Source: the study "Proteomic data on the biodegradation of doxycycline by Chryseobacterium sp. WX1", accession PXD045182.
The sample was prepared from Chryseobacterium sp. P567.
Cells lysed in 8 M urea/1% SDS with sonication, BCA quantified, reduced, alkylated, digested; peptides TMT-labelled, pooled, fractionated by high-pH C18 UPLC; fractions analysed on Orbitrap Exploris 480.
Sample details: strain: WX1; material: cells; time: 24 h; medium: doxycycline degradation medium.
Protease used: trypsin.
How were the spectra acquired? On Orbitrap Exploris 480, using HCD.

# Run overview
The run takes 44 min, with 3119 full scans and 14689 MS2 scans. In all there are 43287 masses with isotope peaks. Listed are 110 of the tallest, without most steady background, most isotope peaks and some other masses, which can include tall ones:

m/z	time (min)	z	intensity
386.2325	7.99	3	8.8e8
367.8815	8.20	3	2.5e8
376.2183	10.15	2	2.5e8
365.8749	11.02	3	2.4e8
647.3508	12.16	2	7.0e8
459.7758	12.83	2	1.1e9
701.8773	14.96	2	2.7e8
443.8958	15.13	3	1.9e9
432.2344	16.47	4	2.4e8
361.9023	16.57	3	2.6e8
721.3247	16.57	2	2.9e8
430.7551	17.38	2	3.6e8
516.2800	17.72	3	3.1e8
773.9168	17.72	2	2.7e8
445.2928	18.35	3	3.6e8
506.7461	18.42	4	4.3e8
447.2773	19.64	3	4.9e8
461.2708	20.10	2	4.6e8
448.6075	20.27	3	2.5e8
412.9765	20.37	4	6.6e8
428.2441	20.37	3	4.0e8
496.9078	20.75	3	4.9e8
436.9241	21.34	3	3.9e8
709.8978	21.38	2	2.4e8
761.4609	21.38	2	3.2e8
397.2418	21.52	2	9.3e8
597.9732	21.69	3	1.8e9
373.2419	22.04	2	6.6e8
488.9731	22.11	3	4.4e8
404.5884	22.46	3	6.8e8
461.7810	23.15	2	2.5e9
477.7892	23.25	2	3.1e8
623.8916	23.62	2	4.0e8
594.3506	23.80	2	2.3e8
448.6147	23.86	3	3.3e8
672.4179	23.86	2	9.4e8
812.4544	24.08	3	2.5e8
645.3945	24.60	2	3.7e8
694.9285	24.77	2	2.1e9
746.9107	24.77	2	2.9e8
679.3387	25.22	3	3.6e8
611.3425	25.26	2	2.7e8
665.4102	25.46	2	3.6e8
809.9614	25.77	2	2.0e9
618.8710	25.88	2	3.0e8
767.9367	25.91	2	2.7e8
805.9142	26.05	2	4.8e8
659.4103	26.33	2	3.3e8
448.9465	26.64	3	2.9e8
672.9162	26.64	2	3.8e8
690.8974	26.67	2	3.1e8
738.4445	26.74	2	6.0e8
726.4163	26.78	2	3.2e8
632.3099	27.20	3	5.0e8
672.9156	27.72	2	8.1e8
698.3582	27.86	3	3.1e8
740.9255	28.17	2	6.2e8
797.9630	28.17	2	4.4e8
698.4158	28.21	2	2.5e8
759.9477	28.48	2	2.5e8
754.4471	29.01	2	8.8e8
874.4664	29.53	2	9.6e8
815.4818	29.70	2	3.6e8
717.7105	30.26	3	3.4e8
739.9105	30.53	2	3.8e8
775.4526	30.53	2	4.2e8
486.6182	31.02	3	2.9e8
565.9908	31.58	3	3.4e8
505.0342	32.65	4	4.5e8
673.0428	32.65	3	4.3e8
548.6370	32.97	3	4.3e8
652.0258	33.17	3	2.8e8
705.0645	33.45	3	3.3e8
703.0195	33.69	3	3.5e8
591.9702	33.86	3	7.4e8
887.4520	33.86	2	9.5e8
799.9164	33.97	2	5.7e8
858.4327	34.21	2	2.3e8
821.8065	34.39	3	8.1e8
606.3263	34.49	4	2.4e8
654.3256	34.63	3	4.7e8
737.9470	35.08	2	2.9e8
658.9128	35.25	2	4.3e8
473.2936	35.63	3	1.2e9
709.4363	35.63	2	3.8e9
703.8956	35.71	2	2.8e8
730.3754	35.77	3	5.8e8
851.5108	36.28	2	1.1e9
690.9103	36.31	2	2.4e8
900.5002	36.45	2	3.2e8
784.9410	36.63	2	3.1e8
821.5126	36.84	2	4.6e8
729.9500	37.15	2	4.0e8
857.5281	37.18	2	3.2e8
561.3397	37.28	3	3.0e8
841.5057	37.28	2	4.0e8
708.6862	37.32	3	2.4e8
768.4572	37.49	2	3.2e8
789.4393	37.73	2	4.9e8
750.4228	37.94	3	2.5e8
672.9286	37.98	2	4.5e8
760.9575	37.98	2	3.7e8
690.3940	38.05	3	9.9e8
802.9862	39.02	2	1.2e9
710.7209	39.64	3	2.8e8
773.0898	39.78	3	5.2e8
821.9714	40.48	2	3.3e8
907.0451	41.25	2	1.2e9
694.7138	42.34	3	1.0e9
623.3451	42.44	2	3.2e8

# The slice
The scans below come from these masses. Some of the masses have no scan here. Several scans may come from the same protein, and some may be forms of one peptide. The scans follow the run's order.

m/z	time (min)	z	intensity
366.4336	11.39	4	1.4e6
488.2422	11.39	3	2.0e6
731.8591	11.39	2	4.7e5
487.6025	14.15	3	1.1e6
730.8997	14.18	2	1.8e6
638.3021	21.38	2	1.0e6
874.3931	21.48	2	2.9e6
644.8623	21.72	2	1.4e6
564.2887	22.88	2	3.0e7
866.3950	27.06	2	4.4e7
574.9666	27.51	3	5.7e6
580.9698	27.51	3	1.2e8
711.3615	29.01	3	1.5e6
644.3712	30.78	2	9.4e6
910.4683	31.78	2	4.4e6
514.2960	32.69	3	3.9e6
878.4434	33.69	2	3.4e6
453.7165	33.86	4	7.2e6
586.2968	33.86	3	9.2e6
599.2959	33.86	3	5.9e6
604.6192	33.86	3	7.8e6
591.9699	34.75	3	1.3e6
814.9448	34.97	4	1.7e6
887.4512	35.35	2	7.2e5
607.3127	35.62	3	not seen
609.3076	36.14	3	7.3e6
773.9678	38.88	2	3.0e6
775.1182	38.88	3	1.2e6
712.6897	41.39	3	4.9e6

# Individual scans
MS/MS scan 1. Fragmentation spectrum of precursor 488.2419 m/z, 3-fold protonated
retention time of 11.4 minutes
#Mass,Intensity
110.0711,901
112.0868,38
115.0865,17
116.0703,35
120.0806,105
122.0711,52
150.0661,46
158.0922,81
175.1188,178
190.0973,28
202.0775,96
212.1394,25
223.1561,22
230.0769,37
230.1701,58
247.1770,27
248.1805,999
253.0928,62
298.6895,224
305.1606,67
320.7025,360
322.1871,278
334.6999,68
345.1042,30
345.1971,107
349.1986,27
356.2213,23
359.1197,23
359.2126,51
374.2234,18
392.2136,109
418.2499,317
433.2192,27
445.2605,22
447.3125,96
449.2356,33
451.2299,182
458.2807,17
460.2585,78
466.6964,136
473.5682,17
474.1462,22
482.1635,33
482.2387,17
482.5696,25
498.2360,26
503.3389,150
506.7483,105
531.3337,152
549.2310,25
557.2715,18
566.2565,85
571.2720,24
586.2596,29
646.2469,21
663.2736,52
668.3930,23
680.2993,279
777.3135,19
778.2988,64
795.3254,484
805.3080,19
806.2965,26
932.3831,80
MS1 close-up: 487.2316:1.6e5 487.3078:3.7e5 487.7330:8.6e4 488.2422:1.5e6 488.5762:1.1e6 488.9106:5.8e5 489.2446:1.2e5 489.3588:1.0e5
Peak identities: 175.12 y1; 322.19 y2; 451.23 y3; 566.26 y4; 680.30 y5; 795.33 y6; 932.38 y7; 466.70 y7^2+; 418.25 b2; 531.33 b3; 668.39 b4; 334.70 b4^2+; 392.21 b5^2+; 449.24 b6^2+; 506.75 b7^2+; 571.27 b8^2+; 158.09 y1-NH3; 305.16 y2-NH3; 433.22 y3-H2O; 549.23 y4-NH3; 663.27 y5-NH3; 777.31 y6-H2O; 778.30 y6-NH3; 498.24 b7-NH3^2+; 503.34 a3; 482.24 p-H2O^3+; 482.57 p-NH3^3+; 230.08 internal DN; 253.09 internal HD; 345.10 internal DND; 359.12 internal NDE; 474.15 internal DNDE; 482.16 internal HDND; 110.07 immonium H; 112.09 immonium R-NH3; 120.08 immonium F; 230.17 cleaved tag
First choice: (+229.16)-TSLHDNDEFR (confidence 0.99)

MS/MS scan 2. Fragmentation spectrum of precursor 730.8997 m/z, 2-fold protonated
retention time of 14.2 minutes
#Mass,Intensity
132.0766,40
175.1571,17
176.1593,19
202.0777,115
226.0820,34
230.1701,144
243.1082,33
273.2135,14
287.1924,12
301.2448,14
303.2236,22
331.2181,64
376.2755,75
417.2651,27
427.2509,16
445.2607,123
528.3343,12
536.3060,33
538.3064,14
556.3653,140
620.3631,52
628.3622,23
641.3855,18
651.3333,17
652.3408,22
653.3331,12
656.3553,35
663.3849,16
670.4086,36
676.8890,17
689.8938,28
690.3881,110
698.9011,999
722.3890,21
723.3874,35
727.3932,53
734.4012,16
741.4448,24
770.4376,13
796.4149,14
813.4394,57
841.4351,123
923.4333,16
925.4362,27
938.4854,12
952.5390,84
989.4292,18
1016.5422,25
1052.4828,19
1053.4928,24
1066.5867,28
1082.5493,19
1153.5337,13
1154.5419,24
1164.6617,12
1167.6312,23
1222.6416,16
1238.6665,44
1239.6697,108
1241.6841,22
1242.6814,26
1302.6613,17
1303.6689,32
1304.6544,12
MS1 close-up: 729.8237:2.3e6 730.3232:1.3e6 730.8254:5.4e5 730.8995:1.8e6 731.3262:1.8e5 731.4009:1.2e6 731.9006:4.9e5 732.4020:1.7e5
Peak identities: 376.28 y1; 620.36 y3; 734.40 y4; 1016.54 y7; 331.22 b1; 445.26 b2; 656.36 b4; 727.39 b5; 841.44 b6; 938.49 b7; 556.37 y3-CH4SO; 670.41 y4-CH4SO; 741.44 y5-CH4SO; 952.54 y7-CH4SO; 1066.59 y8-CH4SO; 427.25 b2-H2O; 303.22 a1; 417.27 a2; 628.36 a4; 813.44 a6; 698.90 p-CH4SO^2+; 722.39 p-NH3^2+; 230.17 cleaved tag
First choice: (+229.16)-TNPNANPM(+15.99)K(+229.16) (confidence 0.99)

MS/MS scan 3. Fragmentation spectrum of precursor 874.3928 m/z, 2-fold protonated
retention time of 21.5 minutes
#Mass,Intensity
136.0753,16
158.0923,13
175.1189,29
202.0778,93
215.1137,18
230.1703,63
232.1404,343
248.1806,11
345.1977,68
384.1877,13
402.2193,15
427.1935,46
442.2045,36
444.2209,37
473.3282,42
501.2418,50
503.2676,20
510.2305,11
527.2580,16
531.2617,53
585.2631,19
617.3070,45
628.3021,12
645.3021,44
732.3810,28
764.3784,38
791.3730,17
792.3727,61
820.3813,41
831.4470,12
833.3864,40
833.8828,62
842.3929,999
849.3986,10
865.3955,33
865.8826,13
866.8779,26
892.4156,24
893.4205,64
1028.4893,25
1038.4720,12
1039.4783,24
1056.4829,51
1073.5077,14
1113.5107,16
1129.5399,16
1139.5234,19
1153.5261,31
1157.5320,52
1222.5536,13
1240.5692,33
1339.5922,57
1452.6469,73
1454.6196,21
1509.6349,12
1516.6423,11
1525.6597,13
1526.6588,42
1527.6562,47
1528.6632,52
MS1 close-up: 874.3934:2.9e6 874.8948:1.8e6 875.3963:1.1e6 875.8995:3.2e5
Peak identities: 175.12 y1; 232.14 y2; 444.22 y4; 345.20 b1; 402.22 b2; 531.26 b3; 645.30 b4; 792.37 b5; 893.42 b6; 1056.48 b7; 1157.53 b8; 1516.64 b11; 158.09 y1-NH3; 215.11 y2-NH3; 427.19 y4-NH3; 527.26 y5-CH4SO; 628.30 y6-CH4SO; 791.37 y7-CH4SO; 892.42 y8-CH4SO; 1039.48 y9-CH4SO; 1153.53 y10-CH4SO; 1339.59 y12-CH4SO; 1038.47 b7-H2O; 1139.52 b8-H2O; 1240.57 b9-CH4SO; 1452.65 b11-CH4SO; 503.27 a3; 617.31 a4; 764.38 a5; 1028.49 a7; 1129.54 a8; 842.39 p-CH4SO^2+; 865.40 p-H2O^2+; 865.88 p-NH3^2+; 136.08 immonium Y; 230.17 cleaved tag
First choice: (+229.16)-DGENFTYTM(+15.99)PDGR (confidence 0.99)

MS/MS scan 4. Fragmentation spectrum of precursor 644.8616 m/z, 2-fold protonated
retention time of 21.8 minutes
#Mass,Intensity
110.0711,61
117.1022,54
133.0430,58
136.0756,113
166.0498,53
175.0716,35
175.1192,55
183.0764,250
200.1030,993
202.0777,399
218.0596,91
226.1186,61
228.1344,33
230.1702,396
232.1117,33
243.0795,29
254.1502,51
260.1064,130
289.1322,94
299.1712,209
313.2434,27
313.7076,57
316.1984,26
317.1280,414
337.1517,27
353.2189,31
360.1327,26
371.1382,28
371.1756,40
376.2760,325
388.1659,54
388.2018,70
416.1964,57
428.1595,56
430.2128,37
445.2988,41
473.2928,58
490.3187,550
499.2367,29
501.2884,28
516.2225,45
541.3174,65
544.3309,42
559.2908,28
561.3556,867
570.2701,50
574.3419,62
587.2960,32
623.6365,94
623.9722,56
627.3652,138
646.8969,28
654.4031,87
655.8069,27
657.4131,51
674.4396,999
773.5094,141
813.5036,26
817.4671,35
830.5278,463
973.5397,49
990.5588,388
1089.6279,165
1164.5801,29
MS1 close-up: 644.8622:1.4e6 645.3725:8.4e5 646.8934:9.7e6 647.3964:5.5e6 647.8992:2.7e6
Peak identities: 376.28 y1; 490.32 y2; 561.36 y3; 674.44 y4; 773.51 y5; 830.53 y6; 990.56 y7; 1089.63 y8; 200.10 b2; 299.17 b3; 516.22 b5; 473.29 y2-NH3; 544.33 y3-NH3; 657.41 y4-NH3; 813.50 y6-NH3; 973.54 y7-NH3; 183.08 b2-NH3; 218.06 internal C(+57.02)G; 228.13 internal QV; 232.11 internal VC(+57.02)-CO; 260.11 internal VC(+57.02); 317.13 internal VC(+57.02)G; 388.17 internal QVC(+57.02); 416.20 internal VC(+57.02)GV; 430.21 internal C(+57.02)GVL; 133.04 immonium C(cam); 230.17 cleaved tag
First choice: AQVC(+57.02)GVLANK(+229.16) (confidence 0.90)

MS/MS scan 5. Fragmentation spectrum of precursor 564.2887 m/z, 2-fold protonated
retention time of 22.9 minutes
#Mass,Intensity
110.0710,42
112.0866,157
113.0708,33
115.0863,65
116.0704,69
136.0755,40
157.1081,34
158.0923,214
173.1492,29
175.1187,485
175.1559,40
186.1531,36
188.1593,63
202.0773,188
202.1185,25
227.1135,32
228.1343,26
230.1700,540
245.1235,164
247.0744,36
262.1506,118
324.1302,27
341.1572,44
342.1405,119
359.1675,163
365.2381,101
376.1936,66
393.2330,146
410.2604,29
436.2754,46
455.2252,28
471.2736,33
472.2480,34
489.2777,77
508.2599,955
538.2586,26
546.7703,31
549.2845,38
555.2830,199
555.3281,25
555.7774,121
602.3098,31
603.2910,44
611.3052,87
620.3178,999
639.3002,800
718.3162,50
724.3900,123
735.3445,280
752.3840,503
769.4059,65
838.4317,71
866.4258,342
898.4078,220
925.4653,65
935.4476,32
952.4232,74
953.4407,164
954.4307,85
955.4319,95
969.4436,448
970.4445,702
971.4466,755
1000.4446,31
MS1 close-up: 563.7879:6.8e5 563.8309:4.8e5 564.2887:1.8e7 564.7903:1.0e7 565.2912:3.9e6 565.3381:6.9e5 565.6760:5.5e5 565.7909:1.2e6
Peak identities: 175.12 y1; 262.15 y2; 376.19 y3; 489.28 y4; 620.32 y5; 735.34 y6; 393.23 b1; 508.26 b2; 639.30 b3; 752.38 b4; 866.43 b5; 157.11 y1-H2O; 158.09 y1-NH3; 245.12 y2-NH3; 359.17 y3-NH3; 472.25 y4-NH3; 602.31 y5-H2O; 603.29 y5-NH3; 718.32 y6-NH3; 935.45 b6-H2O; 365.24 a1; 611.31 a3; 724.39 a4; 838.43 a5; 555.28 p-H2O^2+; 555.78 p-NH3^2+; 228.13 internal LN; 247.07 internal N(+0.98)M; 112.09 immonium R-NH3; 136.08 immonium Y; 230.17 cleaved tag
First choice: (+229.16)-YN(+0.98)MLNSR (confidence 0.99)

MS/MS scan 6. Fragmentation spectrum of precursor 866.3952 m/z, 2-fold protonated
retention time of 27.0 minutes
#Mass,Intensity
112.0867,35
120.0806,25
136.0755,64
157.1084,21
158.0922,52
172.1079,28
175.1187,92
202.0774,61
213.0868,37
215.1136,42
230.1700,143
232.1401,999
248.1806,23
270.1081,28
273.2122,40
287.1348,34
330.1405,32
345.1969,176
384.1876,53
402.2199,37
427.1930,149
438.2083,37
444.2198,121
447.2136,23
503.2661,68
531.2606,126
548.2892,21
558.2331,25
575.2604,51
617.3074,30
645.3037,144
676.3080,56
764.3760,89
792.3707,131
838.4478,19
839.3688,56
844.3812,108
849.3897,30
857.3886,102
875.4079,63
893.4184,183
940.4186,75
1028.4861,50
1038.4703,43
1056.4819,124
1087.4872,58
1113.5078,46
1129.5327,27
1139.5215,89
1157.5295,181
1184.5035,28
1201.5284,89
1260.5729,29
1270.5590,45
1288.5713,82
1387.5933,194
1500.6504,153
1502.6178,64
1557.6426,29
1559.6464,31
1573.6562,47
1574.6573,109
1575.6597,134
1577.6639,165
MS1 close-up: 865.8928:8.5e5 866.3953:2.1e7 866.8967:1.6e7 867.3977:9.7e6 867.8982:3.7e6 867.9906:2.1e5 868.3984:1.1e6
Relative to scan 3, the neutral mass is about 16.00 Da lighter. Shared peaks include scan 3's b4, b5, b6, b7, b8, y1, y2 and y4. Moved by the same mass: scan 3's b11 to 1500.65.
Peak identities: 175.12 y1; 232.14 y2; 444.22 y4; 575.26 y5; 676.31 y6; 839.37 y7; 940.42 y8; 1087.49 y9; 1201.53 y10; 1387.59 y12; 345.20 b1; 402.22 b2; 531.26 b3; 645.30 b4; 792.37 b5; 893.42 b6; 1056.48 b7; 1157.53 b8; 1288.57 b9; 1500.65 b11; 157.11 y1-H2O; 158.09 y1-NH3; 215.11 y2-NH3; 330.14 y3-NH3; 427.19 y4-NH3; 558.23 y5-NH3; 1184.50 y10-NH3; 875.41 b6-H2O; 1038.47 b7-H2O; 1139.52 b8-H2O; 1270.56 b9-H2O; 503.27 a3; 617.31 a4; 764.38 a5; 1028.49 a7; 1129.53 a8; 1260.57 a9; 857.39 p-H2O^2+; 213.09 internal PD; 270.11 internal PDG; 112.09 immonium R-NH3; 120.08 immonium F; 136.08 immonium Y; 230.17 cleaved tag
First choice: (+229.16)-DGENFTYTMPDGR (confidence 0.99)

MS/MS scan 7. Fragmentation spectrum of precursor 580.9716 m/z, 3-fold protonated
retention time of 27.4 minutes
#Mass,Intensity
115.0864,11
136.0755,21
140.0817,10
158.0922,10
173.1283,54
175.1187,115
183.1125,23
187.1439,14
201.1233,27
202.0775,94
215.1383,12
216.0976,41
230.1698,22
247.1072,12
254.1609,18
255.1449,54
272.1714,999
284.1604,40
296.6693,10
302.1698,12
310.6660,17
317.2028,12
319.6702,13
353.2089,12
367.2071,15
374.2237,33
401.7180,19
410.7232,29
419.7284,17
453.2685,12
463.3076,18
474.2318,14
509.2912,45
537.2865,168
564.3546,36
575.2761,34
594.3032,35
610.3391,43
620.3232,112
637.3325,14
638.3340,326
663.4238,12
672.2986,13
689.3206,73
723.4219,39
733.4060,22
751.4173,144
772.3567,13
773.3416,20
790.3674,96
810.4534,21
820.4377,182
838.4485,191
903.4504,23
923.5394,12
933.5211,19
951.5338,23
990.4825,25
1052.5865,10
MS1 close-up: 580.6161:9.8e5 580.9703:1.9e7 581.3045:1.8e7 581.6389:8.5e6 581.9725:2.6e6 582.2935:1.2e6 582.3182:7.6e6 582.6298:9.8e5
Peak identities: 175.12 y1; 272.17 y2; 474.23 y4; 575.28 y5; 689.32 y6; 790.37 y7; 903.45 y8; 990.48 y9; 317.20 b1; 374.22 b2; 537.29 b3; 638.33 b4; 751.42 b5; 838.45 b6; 951.53 b7; 1052.59 b8; 158.09 y1-NH3; 254.16 y2-H2O; 255.14 y2-NH3; 672.30 y6-NH3; 772.36 y7-H2O; 773.34 y7-NH3; 594.30 y11-NH3^2+; 620.32 b4-H2O; 733.41 b5-H2O; 820.44 b6-H2O; 933.52 b7-H2O; 509.29 a3; 610.34 a4; 723.42 a5; 810.45 a6; 923.54 a7; 173.13 internal LS-CO; 183.11 internal LS-H2O; 187.14 internal TL-CO; 201.12 internal LS; 215.14 internal TL; 216.10 internal TN; 284.16 internal TLS-H2O; 302.17 internal TLS; 136.08 immonium Y; 230.17 cleaved tag
First choice: (+229.16)-SGYTLSLTNTSDPR (confidence 0.99)

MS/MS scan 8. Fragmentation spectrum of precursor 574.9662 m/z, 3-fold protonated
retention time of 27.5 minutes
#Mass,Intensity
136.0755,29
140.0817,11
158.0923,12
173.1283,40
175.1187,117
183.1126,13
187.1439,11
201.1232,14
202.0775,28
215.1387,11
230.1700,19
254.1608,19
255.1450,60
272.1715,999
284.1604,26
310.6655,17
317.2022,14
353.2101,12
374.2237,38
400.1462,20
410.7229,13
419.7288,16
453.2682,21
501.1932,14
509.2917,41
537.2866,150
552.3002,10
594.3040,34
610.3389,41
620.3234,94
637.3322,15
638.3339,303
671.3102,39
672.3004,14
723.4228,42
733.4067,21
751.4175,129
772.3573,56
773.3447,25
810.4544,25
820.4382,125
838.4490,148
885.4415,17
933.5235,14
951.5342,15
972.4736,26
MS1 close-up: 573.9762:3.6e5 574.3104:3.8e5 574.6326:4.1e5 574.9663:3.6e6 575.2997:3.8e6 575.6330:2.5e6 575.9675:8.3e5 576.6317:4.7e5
Peak identities: 175.12 y1; 272.17 y2; 772.36 y7; 885.44 y8; 972.47 y9; 317.20 b1; 374.22 b2; 537.29 b3; 638.33 b4; 751.42 b5; 838.45 b6; 951.53 b7; 158.09 y1-NH3; 254.16 y2-H2O; 255.15 y2-NH3; 671.31 y6-H2O; 672.30 y6-NH3; 620.32 b4-H2O; 733.41 b5-H2O; 820.44 b6-H2O; 933.52 b7-H2O; 509.29 a3; 610.34 a4; 723.42 a5; 810.45 a6; 173.13 internal LS-CO; 183.11 internal LS-H2O; 187.14 internal TL-CO; 201.12 internal LS; 215.14 internal TL; 284.16 internal SLT(-18.01); 136.08 immonium Y; 230.17 cleaved tag
First choice: (+229.16)-SGYTLSLT(-18.01)NTSDPR (confidence 0.30); else (+229.16)-SGYTLSLTNT(-18.01)SDPR (confidence 0.30); else (+229.16)-SGYTLSLTNTS(-18.01)DPR (confidence 0.20); else (+229.16)-SGYTLSLTNTSD(-18.01)PR (confidence 0.10)

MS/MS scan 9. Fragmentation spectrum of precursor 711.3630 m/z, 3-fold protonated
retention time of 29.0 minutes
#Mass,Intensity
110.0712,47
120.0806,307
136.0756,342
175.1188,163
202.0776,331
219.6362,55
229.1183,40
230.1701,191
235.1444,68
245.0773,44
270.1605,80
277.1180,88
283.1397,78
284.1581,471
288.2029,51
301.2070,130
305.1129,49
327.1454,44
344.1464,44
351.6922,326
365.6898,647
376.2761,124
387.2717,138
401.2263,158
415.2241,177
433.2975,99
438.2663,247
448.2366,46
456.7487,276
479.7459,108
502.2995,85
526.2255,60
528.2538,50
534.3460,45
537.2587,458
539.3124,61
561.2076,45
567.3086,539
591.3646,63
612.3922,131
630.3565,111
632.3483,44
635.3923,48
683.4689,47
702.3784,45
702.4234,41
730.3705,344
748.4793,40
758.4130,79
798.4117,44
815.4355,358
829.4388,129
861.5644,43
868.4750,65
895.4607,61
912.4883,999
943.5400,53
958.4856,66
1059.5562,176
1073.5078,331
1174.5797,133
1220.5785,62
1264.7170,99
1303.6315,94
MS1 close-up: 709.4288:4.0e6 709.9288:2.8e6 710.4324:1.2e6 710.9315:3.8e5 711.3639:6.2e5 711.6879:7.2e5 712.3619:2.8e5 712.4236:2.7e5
Peak identities: 175.12 y1; 288.20 y2; 387.27 y3; 502.30 y4; 630.36 y5; 758.41 y6; 815.44 y7; 912.49 y8; 456.75 y8^2+; 1059.56 y9; 1174.58 y10; 1303.63 y11; 301.21 b1; 438.27 b2; 219.64 b2^2+; 567.31 b3; 284.16 b3^2+; 730.37 b4; 365.69 b4^2+; 829.44 b5; 415.22 b5^2+; 958.49 b6; 479.75 b6^2+; 1073.51 b7; 537.26 b7^2+; 1220.58 b8; 798.41 y7-NH3; 895.46 y8-NH3; 448.24 y8-NH3^2+; 528.25 b7-H2O^2+; 539.31 a3; 702.38 a4; 229.12 internal VE; 245.08 internal ED; 283.14 internal PGQ; 344.15 internal VED; 526.23 internal PGQQD; 110.07 immonium H; 120.08 immonium F; 136.08 immonium Y; 230.17 cleaved tag
First choice: (+229.16)-AHEYVEDFPGQQDVLR (confidence 0.90)

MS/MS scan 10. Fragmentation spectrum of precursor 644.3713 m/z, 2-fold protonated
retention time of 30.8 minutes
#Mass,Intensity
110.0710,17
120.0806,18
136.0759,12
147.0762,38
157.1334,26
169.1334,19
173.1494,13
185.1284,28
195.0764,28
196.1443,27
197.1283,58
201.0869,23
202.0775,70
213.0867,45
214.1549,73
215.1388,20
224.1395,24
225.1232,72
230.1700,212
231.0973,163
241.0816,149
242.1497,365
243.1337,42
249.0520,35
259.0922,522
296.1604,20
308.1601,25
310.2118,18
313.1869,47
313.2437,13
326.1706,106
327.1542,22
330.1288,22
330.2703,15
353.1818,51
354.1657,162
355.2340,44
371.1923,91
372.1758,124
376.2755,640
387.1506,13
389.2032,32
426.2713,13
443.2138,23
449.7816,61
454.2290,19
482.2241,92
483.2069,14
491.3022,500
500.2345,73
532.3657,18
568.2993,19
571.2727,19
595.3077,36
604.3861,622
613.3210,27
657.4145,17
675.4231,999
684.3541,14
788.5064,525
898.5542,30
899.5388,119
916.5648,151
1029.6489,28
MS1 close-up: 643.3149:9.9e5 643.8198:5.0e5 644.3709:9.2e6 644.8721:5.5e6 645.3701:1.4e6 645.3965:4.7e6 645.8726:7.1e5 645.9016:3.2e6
Peak identities: 376.28 y1; 491.30 y2; 604.39 y3; 675.42 y4; 788.51 y5; 916.56 y6; 1029.65 y7; 259.09 b2; 372.18 b3; 500.23 b4; 613.32 b5; 684.35 b6; 657.41 y4-H2O; 898.55 y6-H2O; 899.54 y6-NH3; 449.78 y6-H2O^2+; 241.08 b2-H2O; 354.17 b3-H2O; 482.22 b4-H2O; 483.21 b4-NH3; 595.31 b5-H2O; 231.10 a2; 157.13 internal LA-CO; 185.13 internal LA; 214.15 internal IQ-CO; 215.14 internal EI-CO; 225.12 internal EI-H2O; 242.15 internal IQ; 243.13 internal EI; 313.19 internal QLA; 353.18 internal EIQ-H2O; 355.23 internal IQL; 371.19 internal EIQ; 426.27 internal IQLA; 230.17 cleaved tag
First choice: EEIQLALDK(+229.16) (confidence 0.50); else EEIQIALDK(+229.16) (confidence 0.50)

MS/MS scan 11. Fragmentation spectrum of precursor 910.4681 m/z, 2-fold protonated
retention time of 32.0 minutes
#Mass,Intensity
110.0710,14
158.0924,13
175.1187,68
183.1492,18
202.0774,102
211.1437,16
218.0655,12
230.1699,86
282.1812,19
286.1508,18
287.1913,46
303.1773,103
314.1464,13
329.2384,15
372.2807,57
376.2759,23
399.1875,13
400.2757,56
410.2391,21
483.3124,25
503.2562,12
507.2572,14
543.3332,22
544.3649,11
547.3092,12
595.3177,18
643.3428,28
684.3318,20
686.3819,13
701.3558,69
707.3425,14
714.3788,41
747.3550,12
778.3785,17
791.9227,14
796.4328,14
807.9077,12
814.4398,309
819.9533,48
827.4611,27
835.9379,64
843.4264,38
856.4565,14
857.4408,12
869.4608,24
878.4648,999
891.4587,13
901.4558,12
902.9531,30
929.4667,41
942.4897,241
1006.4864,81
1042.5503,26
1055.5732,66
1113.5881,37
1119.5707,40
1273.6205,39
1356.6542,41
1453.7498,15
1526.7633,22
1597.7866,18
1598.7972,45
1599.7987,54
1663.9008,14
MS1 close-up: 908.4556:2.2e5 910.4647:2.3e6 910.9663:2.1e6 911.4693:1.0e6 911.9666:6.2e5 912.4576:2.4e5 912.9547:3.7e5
Peak identities: 175.12 y1; 303.18 y2; 503.26 y4; 701.36 y6; 814.44 y7; 929.47 y8; 1042.55 y9; 1113.59 y10; 1273.62 y11; 287.19 b1; 400.28 b2; 547.31 b3; 707.34 b4; 778.38 b5; 891.46 b6; 1006.49 b7; 1119.57 b8; 158.09 y1-NH3; 286.15 y2-NH3; 684.33 y6-NH3; 796.43 y7-H2O; 1356.65 y12-CH4SO; 483.31 b3-CH4SO; 643.34 b4-CH4SO; 714.38 b5-CH4SO; 827.46 b6-CH4SO; 942.49 b7-CH4SO; 1055.57 b8-CH4SO; 1453.75 b12-CH4SO; 372.28 a2; 878.46 p-CH4SO^2+; 901.46 p-H2O^2+; 399.19 internal PTAE; 230.17 cleaved tag
First choice: (+229.16)-GLM(+15.99)C(+57.02)AIDLPTAEQR (confidence 0.99)

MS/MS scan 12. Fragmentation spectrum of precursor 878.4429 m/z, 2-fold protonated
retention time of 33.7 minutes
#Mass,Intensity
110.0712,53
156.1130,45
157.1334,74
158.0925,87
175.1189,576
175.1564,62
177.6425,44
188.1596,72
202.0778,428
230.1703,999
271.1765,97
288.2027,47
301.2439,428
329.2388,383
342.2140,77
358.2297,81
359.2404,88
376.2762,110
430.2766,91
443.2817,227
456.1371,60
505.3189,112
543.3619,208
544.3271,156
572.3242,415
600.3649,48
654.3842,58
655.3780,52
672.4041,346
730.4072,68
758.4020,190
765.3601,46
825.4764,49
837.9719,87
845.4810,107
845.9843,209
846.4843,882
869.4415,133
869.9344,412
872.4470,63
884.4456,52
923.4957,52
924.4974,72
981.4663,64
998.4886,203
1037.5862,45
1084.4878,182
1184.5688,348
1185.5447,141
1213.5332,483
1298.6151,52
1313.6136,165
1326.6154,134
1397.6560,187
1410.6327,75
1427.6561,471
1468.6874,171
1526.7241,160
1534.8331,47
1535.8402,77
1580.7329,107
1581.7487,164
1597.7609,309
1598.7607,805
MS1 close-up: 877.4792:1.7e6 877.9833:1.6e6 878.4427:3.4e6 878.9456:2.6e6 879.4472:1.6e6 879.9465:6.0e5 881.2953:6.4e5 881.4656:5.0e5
Peak identities: 175.12 y1; 288.20 y2; 359.24 y3; 430.28 y4; 543.36 y5; 672.40 y6; 884.45 y8; 998.49 y9; 1184.57 y10; 1313.61 y11; 1427.66 y12; 329.24 b1; 443.28 b2; 572.32 b3; 758.40 b4; 872.45 b5; 1084.49 b7; 1213.53 b8; 1326.62 b9; 1397.66 b10; 1468.69 b11; 158.09 y1-NH3; 271.18 y2-NH3; 342.21 y3-NH3; 655.38 y6-NH3; 981.47 y9-NH3; 1410.63 y12-NH3; 301.24 a1; 544.33 a3; 730.41 a4; 1185.54 a8; 1298.62 a9; 869.44 p-H2O^2+; 869.93 p-NH3^2+; 456.14 internal ND(-18.01)DE; 230.17 cleaved tag
First choice: (+229.16)-VNEWND(-18.01)DELAAIR (confidence 0.45); else (+229.16)-VNEWNDD(-18.01)ELAAIR (confidence 0.45)

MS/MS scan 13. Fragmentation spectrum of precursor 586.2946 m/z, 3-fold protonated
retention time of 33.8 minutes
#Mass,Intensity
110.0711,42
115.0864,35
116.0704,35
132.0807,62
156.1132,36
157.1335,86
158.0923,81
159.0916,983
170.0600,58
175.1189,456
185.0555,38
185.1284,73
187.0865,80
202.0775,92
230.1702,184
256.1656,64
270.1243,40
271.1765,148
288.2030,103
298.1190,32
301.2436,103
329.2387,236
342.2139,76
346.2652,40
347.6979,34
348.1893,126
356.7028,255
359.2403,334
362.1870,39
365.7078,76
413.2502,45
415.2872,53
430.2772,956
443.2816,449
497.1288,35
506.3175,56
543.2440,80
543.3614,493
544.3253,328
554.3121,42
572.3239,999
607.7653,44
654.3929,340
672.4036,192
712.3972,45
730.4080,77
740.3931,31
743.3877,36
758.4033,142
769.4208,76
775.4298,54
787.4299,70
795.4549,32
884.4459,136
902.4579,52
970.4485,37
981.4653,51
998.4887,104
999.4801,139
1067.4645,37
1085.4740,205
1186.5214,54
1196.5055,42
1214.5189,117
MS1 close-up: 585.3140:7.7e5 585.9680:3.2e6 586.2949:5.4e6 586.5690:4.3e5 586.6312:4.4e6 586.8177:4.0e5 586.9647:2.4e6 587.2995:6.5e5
Peak identities: 175.12 y1; 288.20 y2; 359.24 y3; 430.28 y4; 543.36 y5; 672.40 y6; 787.43 y7; 902.46 y8; 999.48 y9; 329.24 b1; 443.28 b2; 572.32 b3; 758.40 b4; 970.45 b6; 1085.47 b7; 1214.52 b8; 158.09 y1-NH3; 271.18 y2-NH3; 342.21 y3-NH3; 413.25 y4-NH3; 654.39 y6-H2O; 769.42 y7-H2O; 884.45 y8-H2O; 981.47 y9-H2O; 554.31 b3-H2O; 740.39 b4-H2O; 1067.46 b7-H2O; 1196.51 b8-H2O; 301.24 a1; 415.29 a2; 544.33 a3; 730.41 a4; 1186.52 a8; 157.13 internal LA-CO; 185.13 internal LA; 256.17 internal LAA; 159.09 immonium W; 230.17 cleaved tag
First choice: (+229.16)-VNEWN(-17.03)DDELAAIR (confidence 0.90)

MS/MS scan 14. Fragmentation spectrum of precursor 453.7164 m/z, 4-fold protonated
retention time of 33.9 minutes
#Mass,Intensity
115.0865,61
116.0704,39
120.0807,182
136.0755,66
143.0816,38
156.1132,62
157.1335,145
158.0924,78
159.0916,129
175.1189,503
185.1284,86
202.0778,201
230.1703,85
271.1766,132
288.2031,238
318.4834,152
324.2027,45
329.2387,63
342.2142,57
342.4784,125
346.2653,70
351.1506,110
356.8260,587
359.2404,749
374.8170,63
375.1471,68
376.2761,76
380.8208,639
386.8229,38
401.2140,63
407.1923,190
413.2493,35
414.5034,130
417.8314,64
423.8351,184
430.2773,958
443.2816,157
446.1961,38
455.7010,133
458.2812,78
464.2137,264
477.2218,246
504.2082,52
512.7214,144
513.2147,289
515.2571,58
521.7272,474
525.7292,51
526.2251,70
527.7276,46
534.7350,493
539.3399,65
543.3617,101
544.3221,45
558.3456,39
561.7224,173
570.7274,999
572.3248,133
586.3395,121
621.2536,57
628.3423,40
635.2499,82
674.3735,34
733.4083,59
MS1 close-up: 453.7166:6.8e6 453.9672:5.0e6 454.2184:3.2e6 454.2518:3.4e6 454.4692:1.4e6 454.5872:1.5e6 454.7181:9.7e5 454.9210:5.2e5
Relative to scan 13, the neutral mass is about 54.97 Da heavier. Shared peaks include that scan's b1, b2, b3, y1, y2, y3, y4 and y5.
Peak identities: 175.12 y1; 288.20 y2; 359.24 y3; 430.28 y4; 543.36 y5; 527.73 y9^2+; 329.24 b1; 443.28 b2; 572.32 b3; 158.09 y1-NH3; 271.18 y2-NH3; 342.21 y3-NH3; 413.25 y4-NH3; 159.09 immonium W; 230.17 cleaved tag
First choice: (+229.16)-VNEWNDDELAAIR plus a calcium ion in place of two protons (+37.947 Da), site not determined (confidence 0.90)

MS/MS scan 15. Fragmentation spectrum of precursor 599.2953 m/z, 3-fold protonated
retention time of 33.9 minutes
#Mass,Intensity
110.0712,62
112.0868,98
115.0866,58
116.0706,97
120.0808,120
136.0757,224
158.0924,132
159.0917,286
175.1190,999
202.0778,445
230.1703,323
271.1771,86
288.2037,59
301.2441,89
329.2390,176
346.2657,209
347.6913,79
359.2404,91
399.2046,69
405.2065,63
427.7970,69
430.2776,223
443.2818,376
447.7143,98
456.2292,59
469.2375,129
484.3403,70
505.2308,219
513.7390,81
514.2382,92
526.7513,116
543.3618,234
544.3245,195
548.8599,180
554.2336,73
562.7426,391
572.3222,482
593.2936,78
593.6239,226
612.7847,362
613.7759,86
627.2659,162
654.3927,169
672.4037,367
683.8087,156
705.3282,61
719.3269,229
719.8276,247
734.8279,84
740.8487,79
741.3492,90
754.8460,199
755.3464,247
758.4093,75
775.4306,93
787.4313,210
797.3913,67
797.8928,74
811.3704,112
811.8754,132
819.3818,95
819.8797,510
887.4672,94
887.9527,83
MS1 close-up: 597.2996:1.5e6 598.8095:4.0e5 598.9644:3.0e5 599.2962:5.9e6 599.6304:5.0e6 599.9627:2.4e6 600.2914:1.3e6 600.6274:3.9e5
Against scan 14, the neutral mass is about 15.97 Da lighter. The peaks in common include that scan's b1, b2, b3, y1, y2, y3, y4 and y5.
Peak identities: 175.12 y1; 288.20 y2; 359.24 y3; 430.28 y4; 543.36 y5; 672.40 y6; 787.43 y7; 612.78 y10^2+; 329.24 b1; 443.28 b2; 572.32 b3; 758.41 b4; 158.09 y1-NH3; 271.18 y2-NH3; 654.39 y6-H2O; 301.24 a1; 544.32 a3; 593.29 p-H2O^3+; 593.62 p-NH3^3+; 112.09 immonium R-NH3; 159.09 immonium W; 230.17 cleaved tag
First choice: (+229.16)-VNEWNDDELAAIR, carrying a sodium ion in place of a proton (+21.982 Da) at an undetermined site (confidence 0.90)

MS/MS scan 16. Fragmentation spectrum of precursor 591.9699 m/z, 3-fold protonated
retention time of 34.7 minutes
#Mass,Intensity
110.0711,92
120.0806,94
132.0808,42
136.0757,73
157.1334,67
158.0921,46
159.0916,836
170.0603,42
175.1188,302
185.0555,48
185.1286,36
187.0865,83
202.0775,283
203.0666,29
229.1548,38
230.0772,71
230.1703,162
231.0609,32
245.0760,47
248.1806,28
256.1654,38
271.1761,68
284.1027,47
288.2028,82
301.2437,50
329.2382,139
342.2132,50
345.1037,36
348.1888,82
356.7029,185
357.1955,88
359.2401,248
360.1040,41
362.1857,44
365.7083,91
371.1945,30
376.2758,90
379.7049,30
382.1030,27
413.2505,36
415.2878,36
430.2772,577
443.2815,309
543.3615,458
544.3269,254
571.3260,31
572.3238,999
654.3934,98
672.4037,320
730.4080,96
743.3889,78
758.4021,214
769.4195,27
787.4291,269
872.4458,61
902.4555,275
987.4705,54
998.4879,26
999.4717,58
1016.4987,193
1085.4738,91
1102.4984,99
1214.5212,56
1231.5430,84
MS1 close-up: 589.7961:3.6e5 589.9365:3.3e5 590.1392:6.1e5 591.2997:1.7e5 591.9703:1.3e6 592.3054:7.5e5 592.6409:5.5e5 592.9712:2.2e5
Compared with scan 13, this peptide measures about 17.03 Da heavier. Shared peaks include scan 13's y1, y2, y3, y4, y5, y6, y7 and y8. Moved by the same mass: that scan's b6 to 987.47, b7 to 1102.50, b8 to 1231.54, y9 to 1016.50.
Peak identities: 175.12 y1; 288.20 y2; 359.24 y3; 430.28 y4; 543.36 y5; 672.40 y6; 787.43 y7; 902.46 y8; 1016.50 y9; 329.24 b1; 443.28 b2; 572.32 b3; 758.40 b4; 872.45 b5; 987.47 b6; 1102.50 b7; 1231.54 b8; 158.09 y1-NH3; 271.18 y2-NH3; 342.21 y3-NH3; 413.25 y4-NH3; 654.39 y6-H2O; 769.42 y7-H2O; 998.49 y9-H2O; 999.47 y9-NH3; 1085.47 b7-NH3; 1214.52 b8-NH3; 301.24 a1; 415.29 a2; 544.33 a3; 730.41 a4; 157.13 internal LA-CO; 185.13 internal LA; 203.07 internal DD-CO; 230.08 internal ND; 231.06 internal DD; 245.08 internal DE; 256.17 internal LAA; 345.10 internal NDD; 360.10 internal DDE; 159.09 immonium W; 230.17 cleaved tag
First choice: (+229.16)-VNEWNDDELAAIR (confidence 0.99)

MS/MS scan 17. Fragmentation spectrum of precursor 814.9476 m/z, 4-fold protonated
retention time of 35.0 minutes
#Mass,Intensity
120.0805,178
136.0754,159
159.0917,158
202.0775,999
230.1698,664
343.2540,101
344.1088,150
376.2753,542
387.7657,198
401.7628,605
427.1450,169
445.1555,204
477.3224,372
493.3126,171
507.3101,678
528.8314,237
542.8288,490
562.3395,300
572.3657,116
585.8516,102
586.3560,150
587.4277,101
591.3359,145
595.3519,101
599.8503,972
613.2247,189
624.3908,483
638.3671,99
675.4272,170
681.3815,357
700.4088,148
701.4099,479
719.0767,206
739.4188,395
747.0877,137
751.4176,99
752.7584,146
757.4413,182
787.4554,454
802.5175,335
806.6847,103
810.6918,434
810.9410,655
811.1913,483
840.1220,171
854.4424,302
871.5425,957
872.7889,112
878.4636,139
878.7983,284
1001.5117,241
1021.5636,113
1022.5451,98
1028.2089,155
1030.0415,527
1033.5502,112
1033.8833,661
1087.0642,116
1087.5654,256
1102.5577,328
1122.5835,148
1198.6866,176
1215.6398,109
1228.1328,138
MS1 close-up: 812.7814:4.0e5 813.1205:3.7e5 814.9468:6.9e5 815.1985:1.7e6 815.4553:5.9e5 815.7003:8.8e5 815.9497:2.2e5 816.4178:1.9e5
Peak identities: 376.28 y1; 477.32 y2; 624.39 y3; 739.42 y4; 854.44 y5; 1001.51 y6; 1102.56 y7; 1215.64 y8; 1030.04 y13^2+; 1087.06 y14^2+; 1122.58 y15^2+; 1228.13 y17^2+; 587.43 b1; 802.52 b3; 401.76 b3^2+; 507.31 b5^2+; 542.83 b6^2+; 1198.69 b7; 599.85 b7^2+; 595.35 b10^3+; 638.37 b11^3+; 1021.56 b12^2+; 681.38 b12^3+; 719.08 b13^3+; 752.76 b14^3+; 840.12 b16^3+; 878.46 b17^3+; 591.34 b7-NH3^2+; 810.69 p-NH3^4+; 586.36 internal PMK(+229.16); 120.08 immonium F; 230.17 cleaved tag; 810.94 p-NH3^4+ isotope; 811.19 p-NH3^4+ 2nd isotope; 878.80 b17^3+ isotope; 1087.57 y14^2+ isotope
First choice: (+229.16)-K(+229.16)TNPNANPMK(+229.16)EEITFDDFTK(+229.16) (confidence 0.99)

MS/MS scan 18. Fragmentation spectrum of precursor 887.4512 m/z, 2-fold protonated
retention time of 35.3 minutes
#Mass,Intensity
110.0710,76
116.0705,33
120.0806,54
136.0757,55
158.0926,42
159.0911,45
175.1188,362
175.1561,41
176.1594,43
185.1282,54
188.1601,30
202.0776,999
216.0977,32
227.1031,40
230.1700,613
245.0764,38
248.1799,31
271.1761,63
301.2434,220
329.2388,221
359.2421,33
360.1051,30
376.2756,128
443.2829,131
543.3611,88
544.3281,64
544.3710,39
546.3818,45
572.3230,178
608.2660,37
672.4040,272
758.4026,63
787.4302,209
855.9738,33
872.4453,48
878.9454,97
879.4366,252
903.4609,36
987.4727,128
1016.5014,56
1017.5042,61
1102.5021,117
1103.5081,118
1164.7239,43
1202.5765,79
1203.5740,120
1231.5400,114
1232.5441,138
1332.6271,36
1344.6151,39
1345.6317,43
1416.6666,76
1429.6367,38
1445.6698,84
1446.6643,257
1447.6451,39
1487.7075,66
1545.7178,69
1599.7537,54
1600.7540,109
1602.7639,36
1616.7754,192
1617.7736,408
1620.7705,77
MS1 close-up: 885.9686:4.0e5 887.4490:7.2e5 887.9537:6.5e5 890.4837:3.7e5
The same neutral mass as scan 16, in a different charge state. The peaks in common include that scan's b7, b8, y1, y3, y5, y6, y7 and y9.
Peak identities: 175.12 y1; 359.24 y3; 543.36 y5; 672.40 y6; 787.43 y7; 1016.50 y9; 1202.58 y10; 1445.67 y12; 329.24 b1; 443.28 b2; 572.32 b3; 758.40 b4; 872.45 b5; 987.47 b6; 1102.50 b7; 1231.54 b8; 1344.62 b9; 158.09 y1-NH3; 271.18 y2-NH3; 301.24 a1; 544.33 a3; 878.95 p-NH3^2+; 360.11 internal DDE; 159.09 immonium W; 230.17 cleaved tag; 1017.50 y9 isotope; 1103.51 b7 isotope; 1232.54 b8 isotope
First choice: (+229.16)-VNEWNDDELAAIR (confidence 0.99)

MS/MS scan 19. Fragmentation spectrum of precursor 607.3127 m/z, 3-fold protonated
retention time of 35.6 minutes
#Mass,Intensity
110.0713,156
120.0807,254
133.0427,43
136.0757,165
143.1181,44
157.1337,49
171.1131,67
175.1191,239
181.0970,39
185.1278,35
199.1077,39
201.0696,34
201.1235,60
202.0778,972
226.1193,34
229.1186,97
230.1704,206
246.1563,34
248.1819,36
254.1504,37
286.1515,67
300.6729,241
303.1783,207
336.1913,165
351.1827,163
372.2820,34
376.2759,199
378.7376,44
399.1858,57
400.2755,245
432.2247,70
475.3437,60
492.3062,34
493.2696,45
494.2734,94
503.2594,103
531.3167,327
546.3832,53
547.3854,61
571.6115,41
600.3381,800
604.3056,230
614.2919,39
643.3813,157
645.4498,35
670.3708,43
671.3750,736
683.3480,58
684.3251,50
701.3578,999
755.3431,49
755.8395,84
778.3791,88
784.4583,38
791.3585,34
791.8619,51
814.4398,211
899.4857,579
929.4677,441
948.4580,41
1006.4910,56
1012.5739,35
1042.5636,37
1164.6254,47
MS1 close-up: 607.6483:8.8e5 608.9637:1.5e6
Same neutral mass as scan 11, in a different charge state, but 4 min later. The peaks in common include that scan's b7, y1, y2, y4, y6, y7, y8 and y9.
Peak identities: 175.12 y1; 303.18 y2; 432.22 y3; 503.26 y4; 604.31 y5; 701.36 y6; 351.18 y6^2+; 814.44 y7; 929.47 y8; 1042.56 y9; 400.28 b2; 778.38 b5; 1006.49 b7; 286.15 y2-NH3; 683.35 y6-H2O; 684.33 y6-NH3; 372.28 a2; 399.19 internal PTAE; 133.04 immonium C(cam); 230.17 cleaved tag
First choice: (+229.16)-GLM(+15.99)C(+57.02)AIDLPTAEQR (confidence 0.99)

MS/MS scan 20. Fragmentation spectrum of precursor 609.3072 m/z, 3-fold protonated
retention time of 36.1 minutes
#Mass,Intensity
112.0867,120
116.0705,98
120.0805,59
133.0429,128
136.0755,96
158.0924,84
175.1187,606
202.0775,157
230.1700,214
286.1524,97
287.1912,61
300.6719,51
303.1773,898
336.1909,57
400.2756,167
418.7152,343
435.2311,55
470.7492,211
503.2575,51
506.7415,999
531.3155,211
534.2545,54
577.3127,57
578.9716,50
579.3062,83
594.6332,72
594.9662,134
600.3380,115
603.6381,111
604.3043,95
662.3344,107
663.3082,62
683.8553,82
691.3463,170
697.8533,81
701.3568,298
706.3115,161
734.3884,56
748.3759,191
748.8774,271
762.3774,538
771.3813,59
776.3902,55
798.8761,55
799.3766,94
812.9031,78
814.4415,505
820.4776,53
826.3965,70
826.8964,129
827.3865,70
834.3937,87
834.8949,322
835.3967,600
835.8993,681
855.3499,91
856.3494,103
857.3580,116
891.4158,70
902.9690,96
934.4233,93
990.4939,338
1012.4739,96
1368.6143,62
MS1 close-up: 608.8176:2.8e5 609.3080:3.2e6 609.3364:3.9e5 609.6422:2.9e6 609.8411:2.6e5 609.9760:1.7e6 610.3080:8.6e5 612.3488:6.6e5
Relative to scan 11, this peptide measures about 5.98 Da heavier. Shared peaks include scan 11's b1, b2, y1, y2, y4, y6 and y7. Moved by the same mass: that scan's b7 to 1012.47.
Peak identities: 175.12 y1; 303.18 y2; 503.26 y4; 604.30 y5; 701.36 y6; 814.44 y7; 287.19 b1; 400.28 b2; 531.32 b3; 691.35 b4; 762.38 b5; 1012.47 b7; 158.09 y1-NH3; 286.15 y2-NH3; 934.42 y8-NH3; 734.39 a5; 603.64 p-NH3^3+; 112.09 immonium R-NH3; 133.04 immonium C(cam); 230.17 cleaved tag
First choice: (+229.16)-GLMC(+57.02)AIDLPTAEQR and a sodium ion in place of a proton (+21.982 Da), position not fixed by the fragments (confidence 0.90)

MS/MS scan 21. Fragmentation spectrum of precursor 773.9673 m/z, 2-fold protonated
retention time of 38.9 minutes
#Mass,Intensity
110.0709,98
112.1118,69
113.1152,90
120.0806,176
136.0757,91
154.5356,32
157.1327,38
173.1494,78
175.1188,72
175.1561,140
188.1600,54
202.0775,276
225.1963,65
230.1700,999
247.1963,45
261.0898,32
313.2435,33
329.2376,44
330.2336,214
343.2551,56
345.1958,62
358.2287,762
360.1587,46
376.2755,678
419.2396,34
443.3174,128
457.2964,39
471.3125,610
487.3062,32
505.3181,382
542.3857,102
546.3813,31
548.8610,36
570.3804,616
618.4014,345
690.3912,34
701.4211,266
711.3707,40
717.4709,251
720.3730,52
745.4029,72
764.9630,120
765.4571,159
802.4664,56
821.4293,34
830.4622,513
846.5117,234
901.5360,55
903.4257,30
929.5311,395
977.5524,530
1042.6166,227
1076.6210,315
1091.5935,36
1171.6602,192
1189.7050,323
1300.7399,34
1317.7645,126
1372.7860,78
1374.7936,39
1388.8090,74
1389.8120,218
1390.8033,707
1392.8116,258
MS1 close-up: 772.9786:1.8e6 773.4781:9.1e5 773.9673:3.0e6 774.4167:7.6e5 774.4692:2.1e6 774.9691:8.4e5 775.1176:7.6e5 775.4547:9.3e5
Peak identities: 376.28 y1; 505.32 y2; 618.40 y3; 717.47 y4; 846.51 y5; 977.55 y6; 1076.62 y7; 1189.71 y8; 358.23 b1; 471.31 b2; 570.38 b3; 701.42 b4; 830.46 b5; 929.53 b6; 1042.62 b7; 1171.66 b8; 487.31 y2-H2O; 330.23 a1; 443.32 a2; 542.39 a3; 802.47 a5; 901.54 a6; 764.96 p-H2O^2+; 765.46 p-NH3^2+; 261.09 internal ME; 360.16 internal VME; 230.17 cleaved tag
First choice: (+229.16)-QLVMEVIEK(+229.16) (confidence 0.99)

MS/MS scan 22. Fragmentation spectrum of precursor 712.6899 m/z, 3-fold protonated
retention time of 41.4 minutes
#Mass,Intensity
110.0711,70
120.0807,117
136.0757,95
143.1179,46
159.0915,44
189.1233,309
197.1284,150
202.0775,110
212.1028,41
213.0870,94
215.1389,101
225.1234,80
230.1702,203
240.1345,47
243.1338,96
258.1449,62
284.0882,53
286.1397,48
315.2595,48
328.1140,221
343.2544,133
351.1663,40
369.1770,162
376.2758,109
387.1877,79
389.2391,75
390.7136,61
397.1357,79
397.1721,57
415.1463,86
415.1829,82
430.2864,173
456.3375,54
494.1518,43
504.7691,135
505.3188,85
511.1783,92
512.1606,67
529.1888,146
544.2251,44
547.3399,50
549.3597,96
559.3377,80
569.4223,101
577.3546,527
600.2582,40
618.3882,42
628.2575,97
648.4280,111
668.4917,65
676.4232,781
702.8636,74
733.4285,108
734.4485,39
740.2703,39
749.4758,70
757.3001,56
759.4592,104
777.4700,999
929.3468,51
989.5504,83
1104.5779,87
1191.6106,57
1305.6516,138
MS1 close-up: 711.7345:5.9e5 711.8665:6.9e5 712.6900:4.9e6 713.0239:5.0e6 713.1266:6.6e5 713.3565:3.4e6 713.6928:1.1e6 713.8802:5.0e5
Peak identities: 189.12 y2; 343.25 b1; 430.29 b2; 577.35 b3; 676.42 b4; 777.47 b5; 989.55 b7; 1104.58 b8; 1191.61 b9; 1305.65 b10; 759.46 b5-H2O; 315.26 a1; 549.36 a3; 648.43 a4; 749.48 a5; 213.09 internal PD; 215.14 internal IE-CO; 225.12 internal IE-H2O; 243.13 internal IE; 286.14 internal N(+0.98)GI; 328.11 internal PDD; 415.15 internal PDDS; 415.18 internal EN(+0.98)GI; 529.19 internal PDDSN; 628.26 internal PDDSNV; 120.08 immonium F; 230.17 cleaved tag
First choice: (+229.16)-LSFVTPDDSNVEN(+0.98)GIEIG (confidence 0.90)

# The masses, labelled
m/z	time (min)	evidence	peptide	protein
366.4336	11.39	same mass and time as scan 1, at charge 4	(+229.16)-TSLHDNDEFR	OmpA family protein (A0A411DK75)
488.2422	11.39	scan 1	(+229.16)-TSLHDNDEFR	OmpA family protein (A0A411DK75)
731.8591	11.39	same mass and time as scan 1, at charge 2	(+229.16)-TSLHDNDEFR	OmpA family protein (A0A411DK75)
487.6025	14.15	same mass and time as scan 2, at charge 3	(+229.16)-TNPNANPM(+15.99)K(+229.16)	metG
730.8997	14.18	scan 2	(+229.16)-TNPNANPM(+15.99)K(+229.16)	metG
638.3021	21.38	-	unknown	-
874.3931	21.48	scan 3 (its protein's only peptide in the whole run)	(+229.16)-DGENFTYTM(+15.99)PDGR	Activator of HSP90 ATPase (A0A411DJV3) (rests on one peptide)
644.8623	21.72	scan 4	AQVC(+57.02)GVLANK(+229.16)	L-lysine-epsilon aminotransferase (A0A411DTT3)
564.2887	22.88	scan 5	(+229.16)-YN(+0.98)MLNSR	OmpA family protein (A0A411DK75)
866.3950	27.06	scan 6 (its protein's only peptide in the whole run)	(+229.16)-DGENFTYTMPDGR	Activator of HSP90 ATPase (A0A411DJV3) (rests on one peptide)
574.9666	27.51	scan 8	(+229.16)-SGYTLSLT(-18.01)NTSDPR (site uncertain)	a variant or close relative of L-lysine-epsilon aminotransferase (A0A411DTT3)
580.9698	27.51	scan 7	(+229.16)-SGYTLSLTNTSDPR	a variant or close relative of L-lysine-epsilon aminotransferase (A0A411DTT3)
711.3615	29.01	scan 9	(+229.16)-AHEYVEDFPGQQDVLR	metG
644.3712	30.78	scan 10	EEIQLALDK(+229.16) (I or L uncertain)	L-lysine-epsilon aminotransferase (A0A411DTT3)
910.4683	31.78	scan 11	(+229.16)-GLM(+15.99)C(+57.02)AIDLPTAEQR	L-lysine-epsilon aminotransferase (A0A411DTT3)
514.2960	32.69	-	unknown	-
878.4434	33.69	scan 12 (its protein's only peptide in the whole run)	(+229.16)-VNEWND(-18.01)DELAAIR (site uncertain)	rpsM (rests on one peptide)
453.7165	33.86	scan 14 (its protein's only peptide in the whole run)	(+229.16)-VNEWNDDELAAIR, carrying a calcium ion in place of two protons (+37.947 Da) at an undetermined site	rpsM (rests on one peptide)
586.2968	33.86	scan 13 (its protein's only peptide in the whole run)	(+229.16)-VNEWN(-17.03)DDELAAIR	rpsM (rests on one peptide)
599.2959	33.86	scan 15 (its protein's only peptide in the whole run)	(+229.16)-VNEWNDDELAAIR, carrying a sodium ion in place of a proton (+21.982 Da) at an undetermined site	rpsM (rests on one peptide)
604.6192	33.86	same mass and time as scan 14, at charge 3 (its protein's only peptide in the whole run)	(+229.16)-VNEWNDDELAAIR, carrying a calcium ion in place of two protons (+37.947 Da) at an undetermined site	rpsM (rests on one peptide)
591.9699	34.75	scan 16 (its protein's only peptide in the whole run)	(+229.16)-VNEWNDDELAAIR	rpsM (rests on one peptide)
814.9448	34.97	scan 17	(+229.16)-K(+229.16)TNPNANPMK(+229.16)EEITFDDFTK(+229.16)	metG
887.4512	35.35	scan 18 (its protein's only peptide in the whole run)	(+229.16)-VNEWNDDELAAIR	rpsM (rests on one peptide)
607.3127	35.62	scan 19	(+229.16)-GLM(+15.99)C(+57.02)AIDLPTAEQR	L-lysine-epsilon aminotransferase (A0A411DTT3)
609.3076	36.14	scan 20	(+229.16)-GLMC(+57.02)AIDLPTAEQR and a sodium ion in place of a proton (+21.982 Da), position not fixed by the fragments	L-lysine-epsilon aminotransferase (A0A411DTT3)
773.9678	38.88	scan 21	(+229.16)-QLVMEVIEK(+229.16)	L-lysine-epsilon aminotransferase (A0A411DTT3)
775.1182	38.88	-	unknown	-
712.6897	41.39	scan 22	(+229.16)-LSFVTPDDSNVEN(+0.98)GIEIG	metG

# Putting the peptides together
- Scans 1 and 5: 2 peptides of OmpA family protein (EU348_05915, A0A411DK75, Chryseobacterium indologenes). These scans cover residues 172-181 and 254-260 of its 371 residues.
- Scans 2, 9, 17 and 22: 4 peptides of Methionine--tRNA ligase (metG, A0A411DLZ0, Chryseobacterium indologenes). These scans cover residues 344-359, 560-579 and 661-678 of its 678 residues.
- Scans 4, 7, 8, 10, 11, 19, 20 and 21: 5 peptides of L-lysine-epsilon aminotransferase (EU348_22120, A0A411DTT3, Chryseobacterium indologenes) or of its close relatives.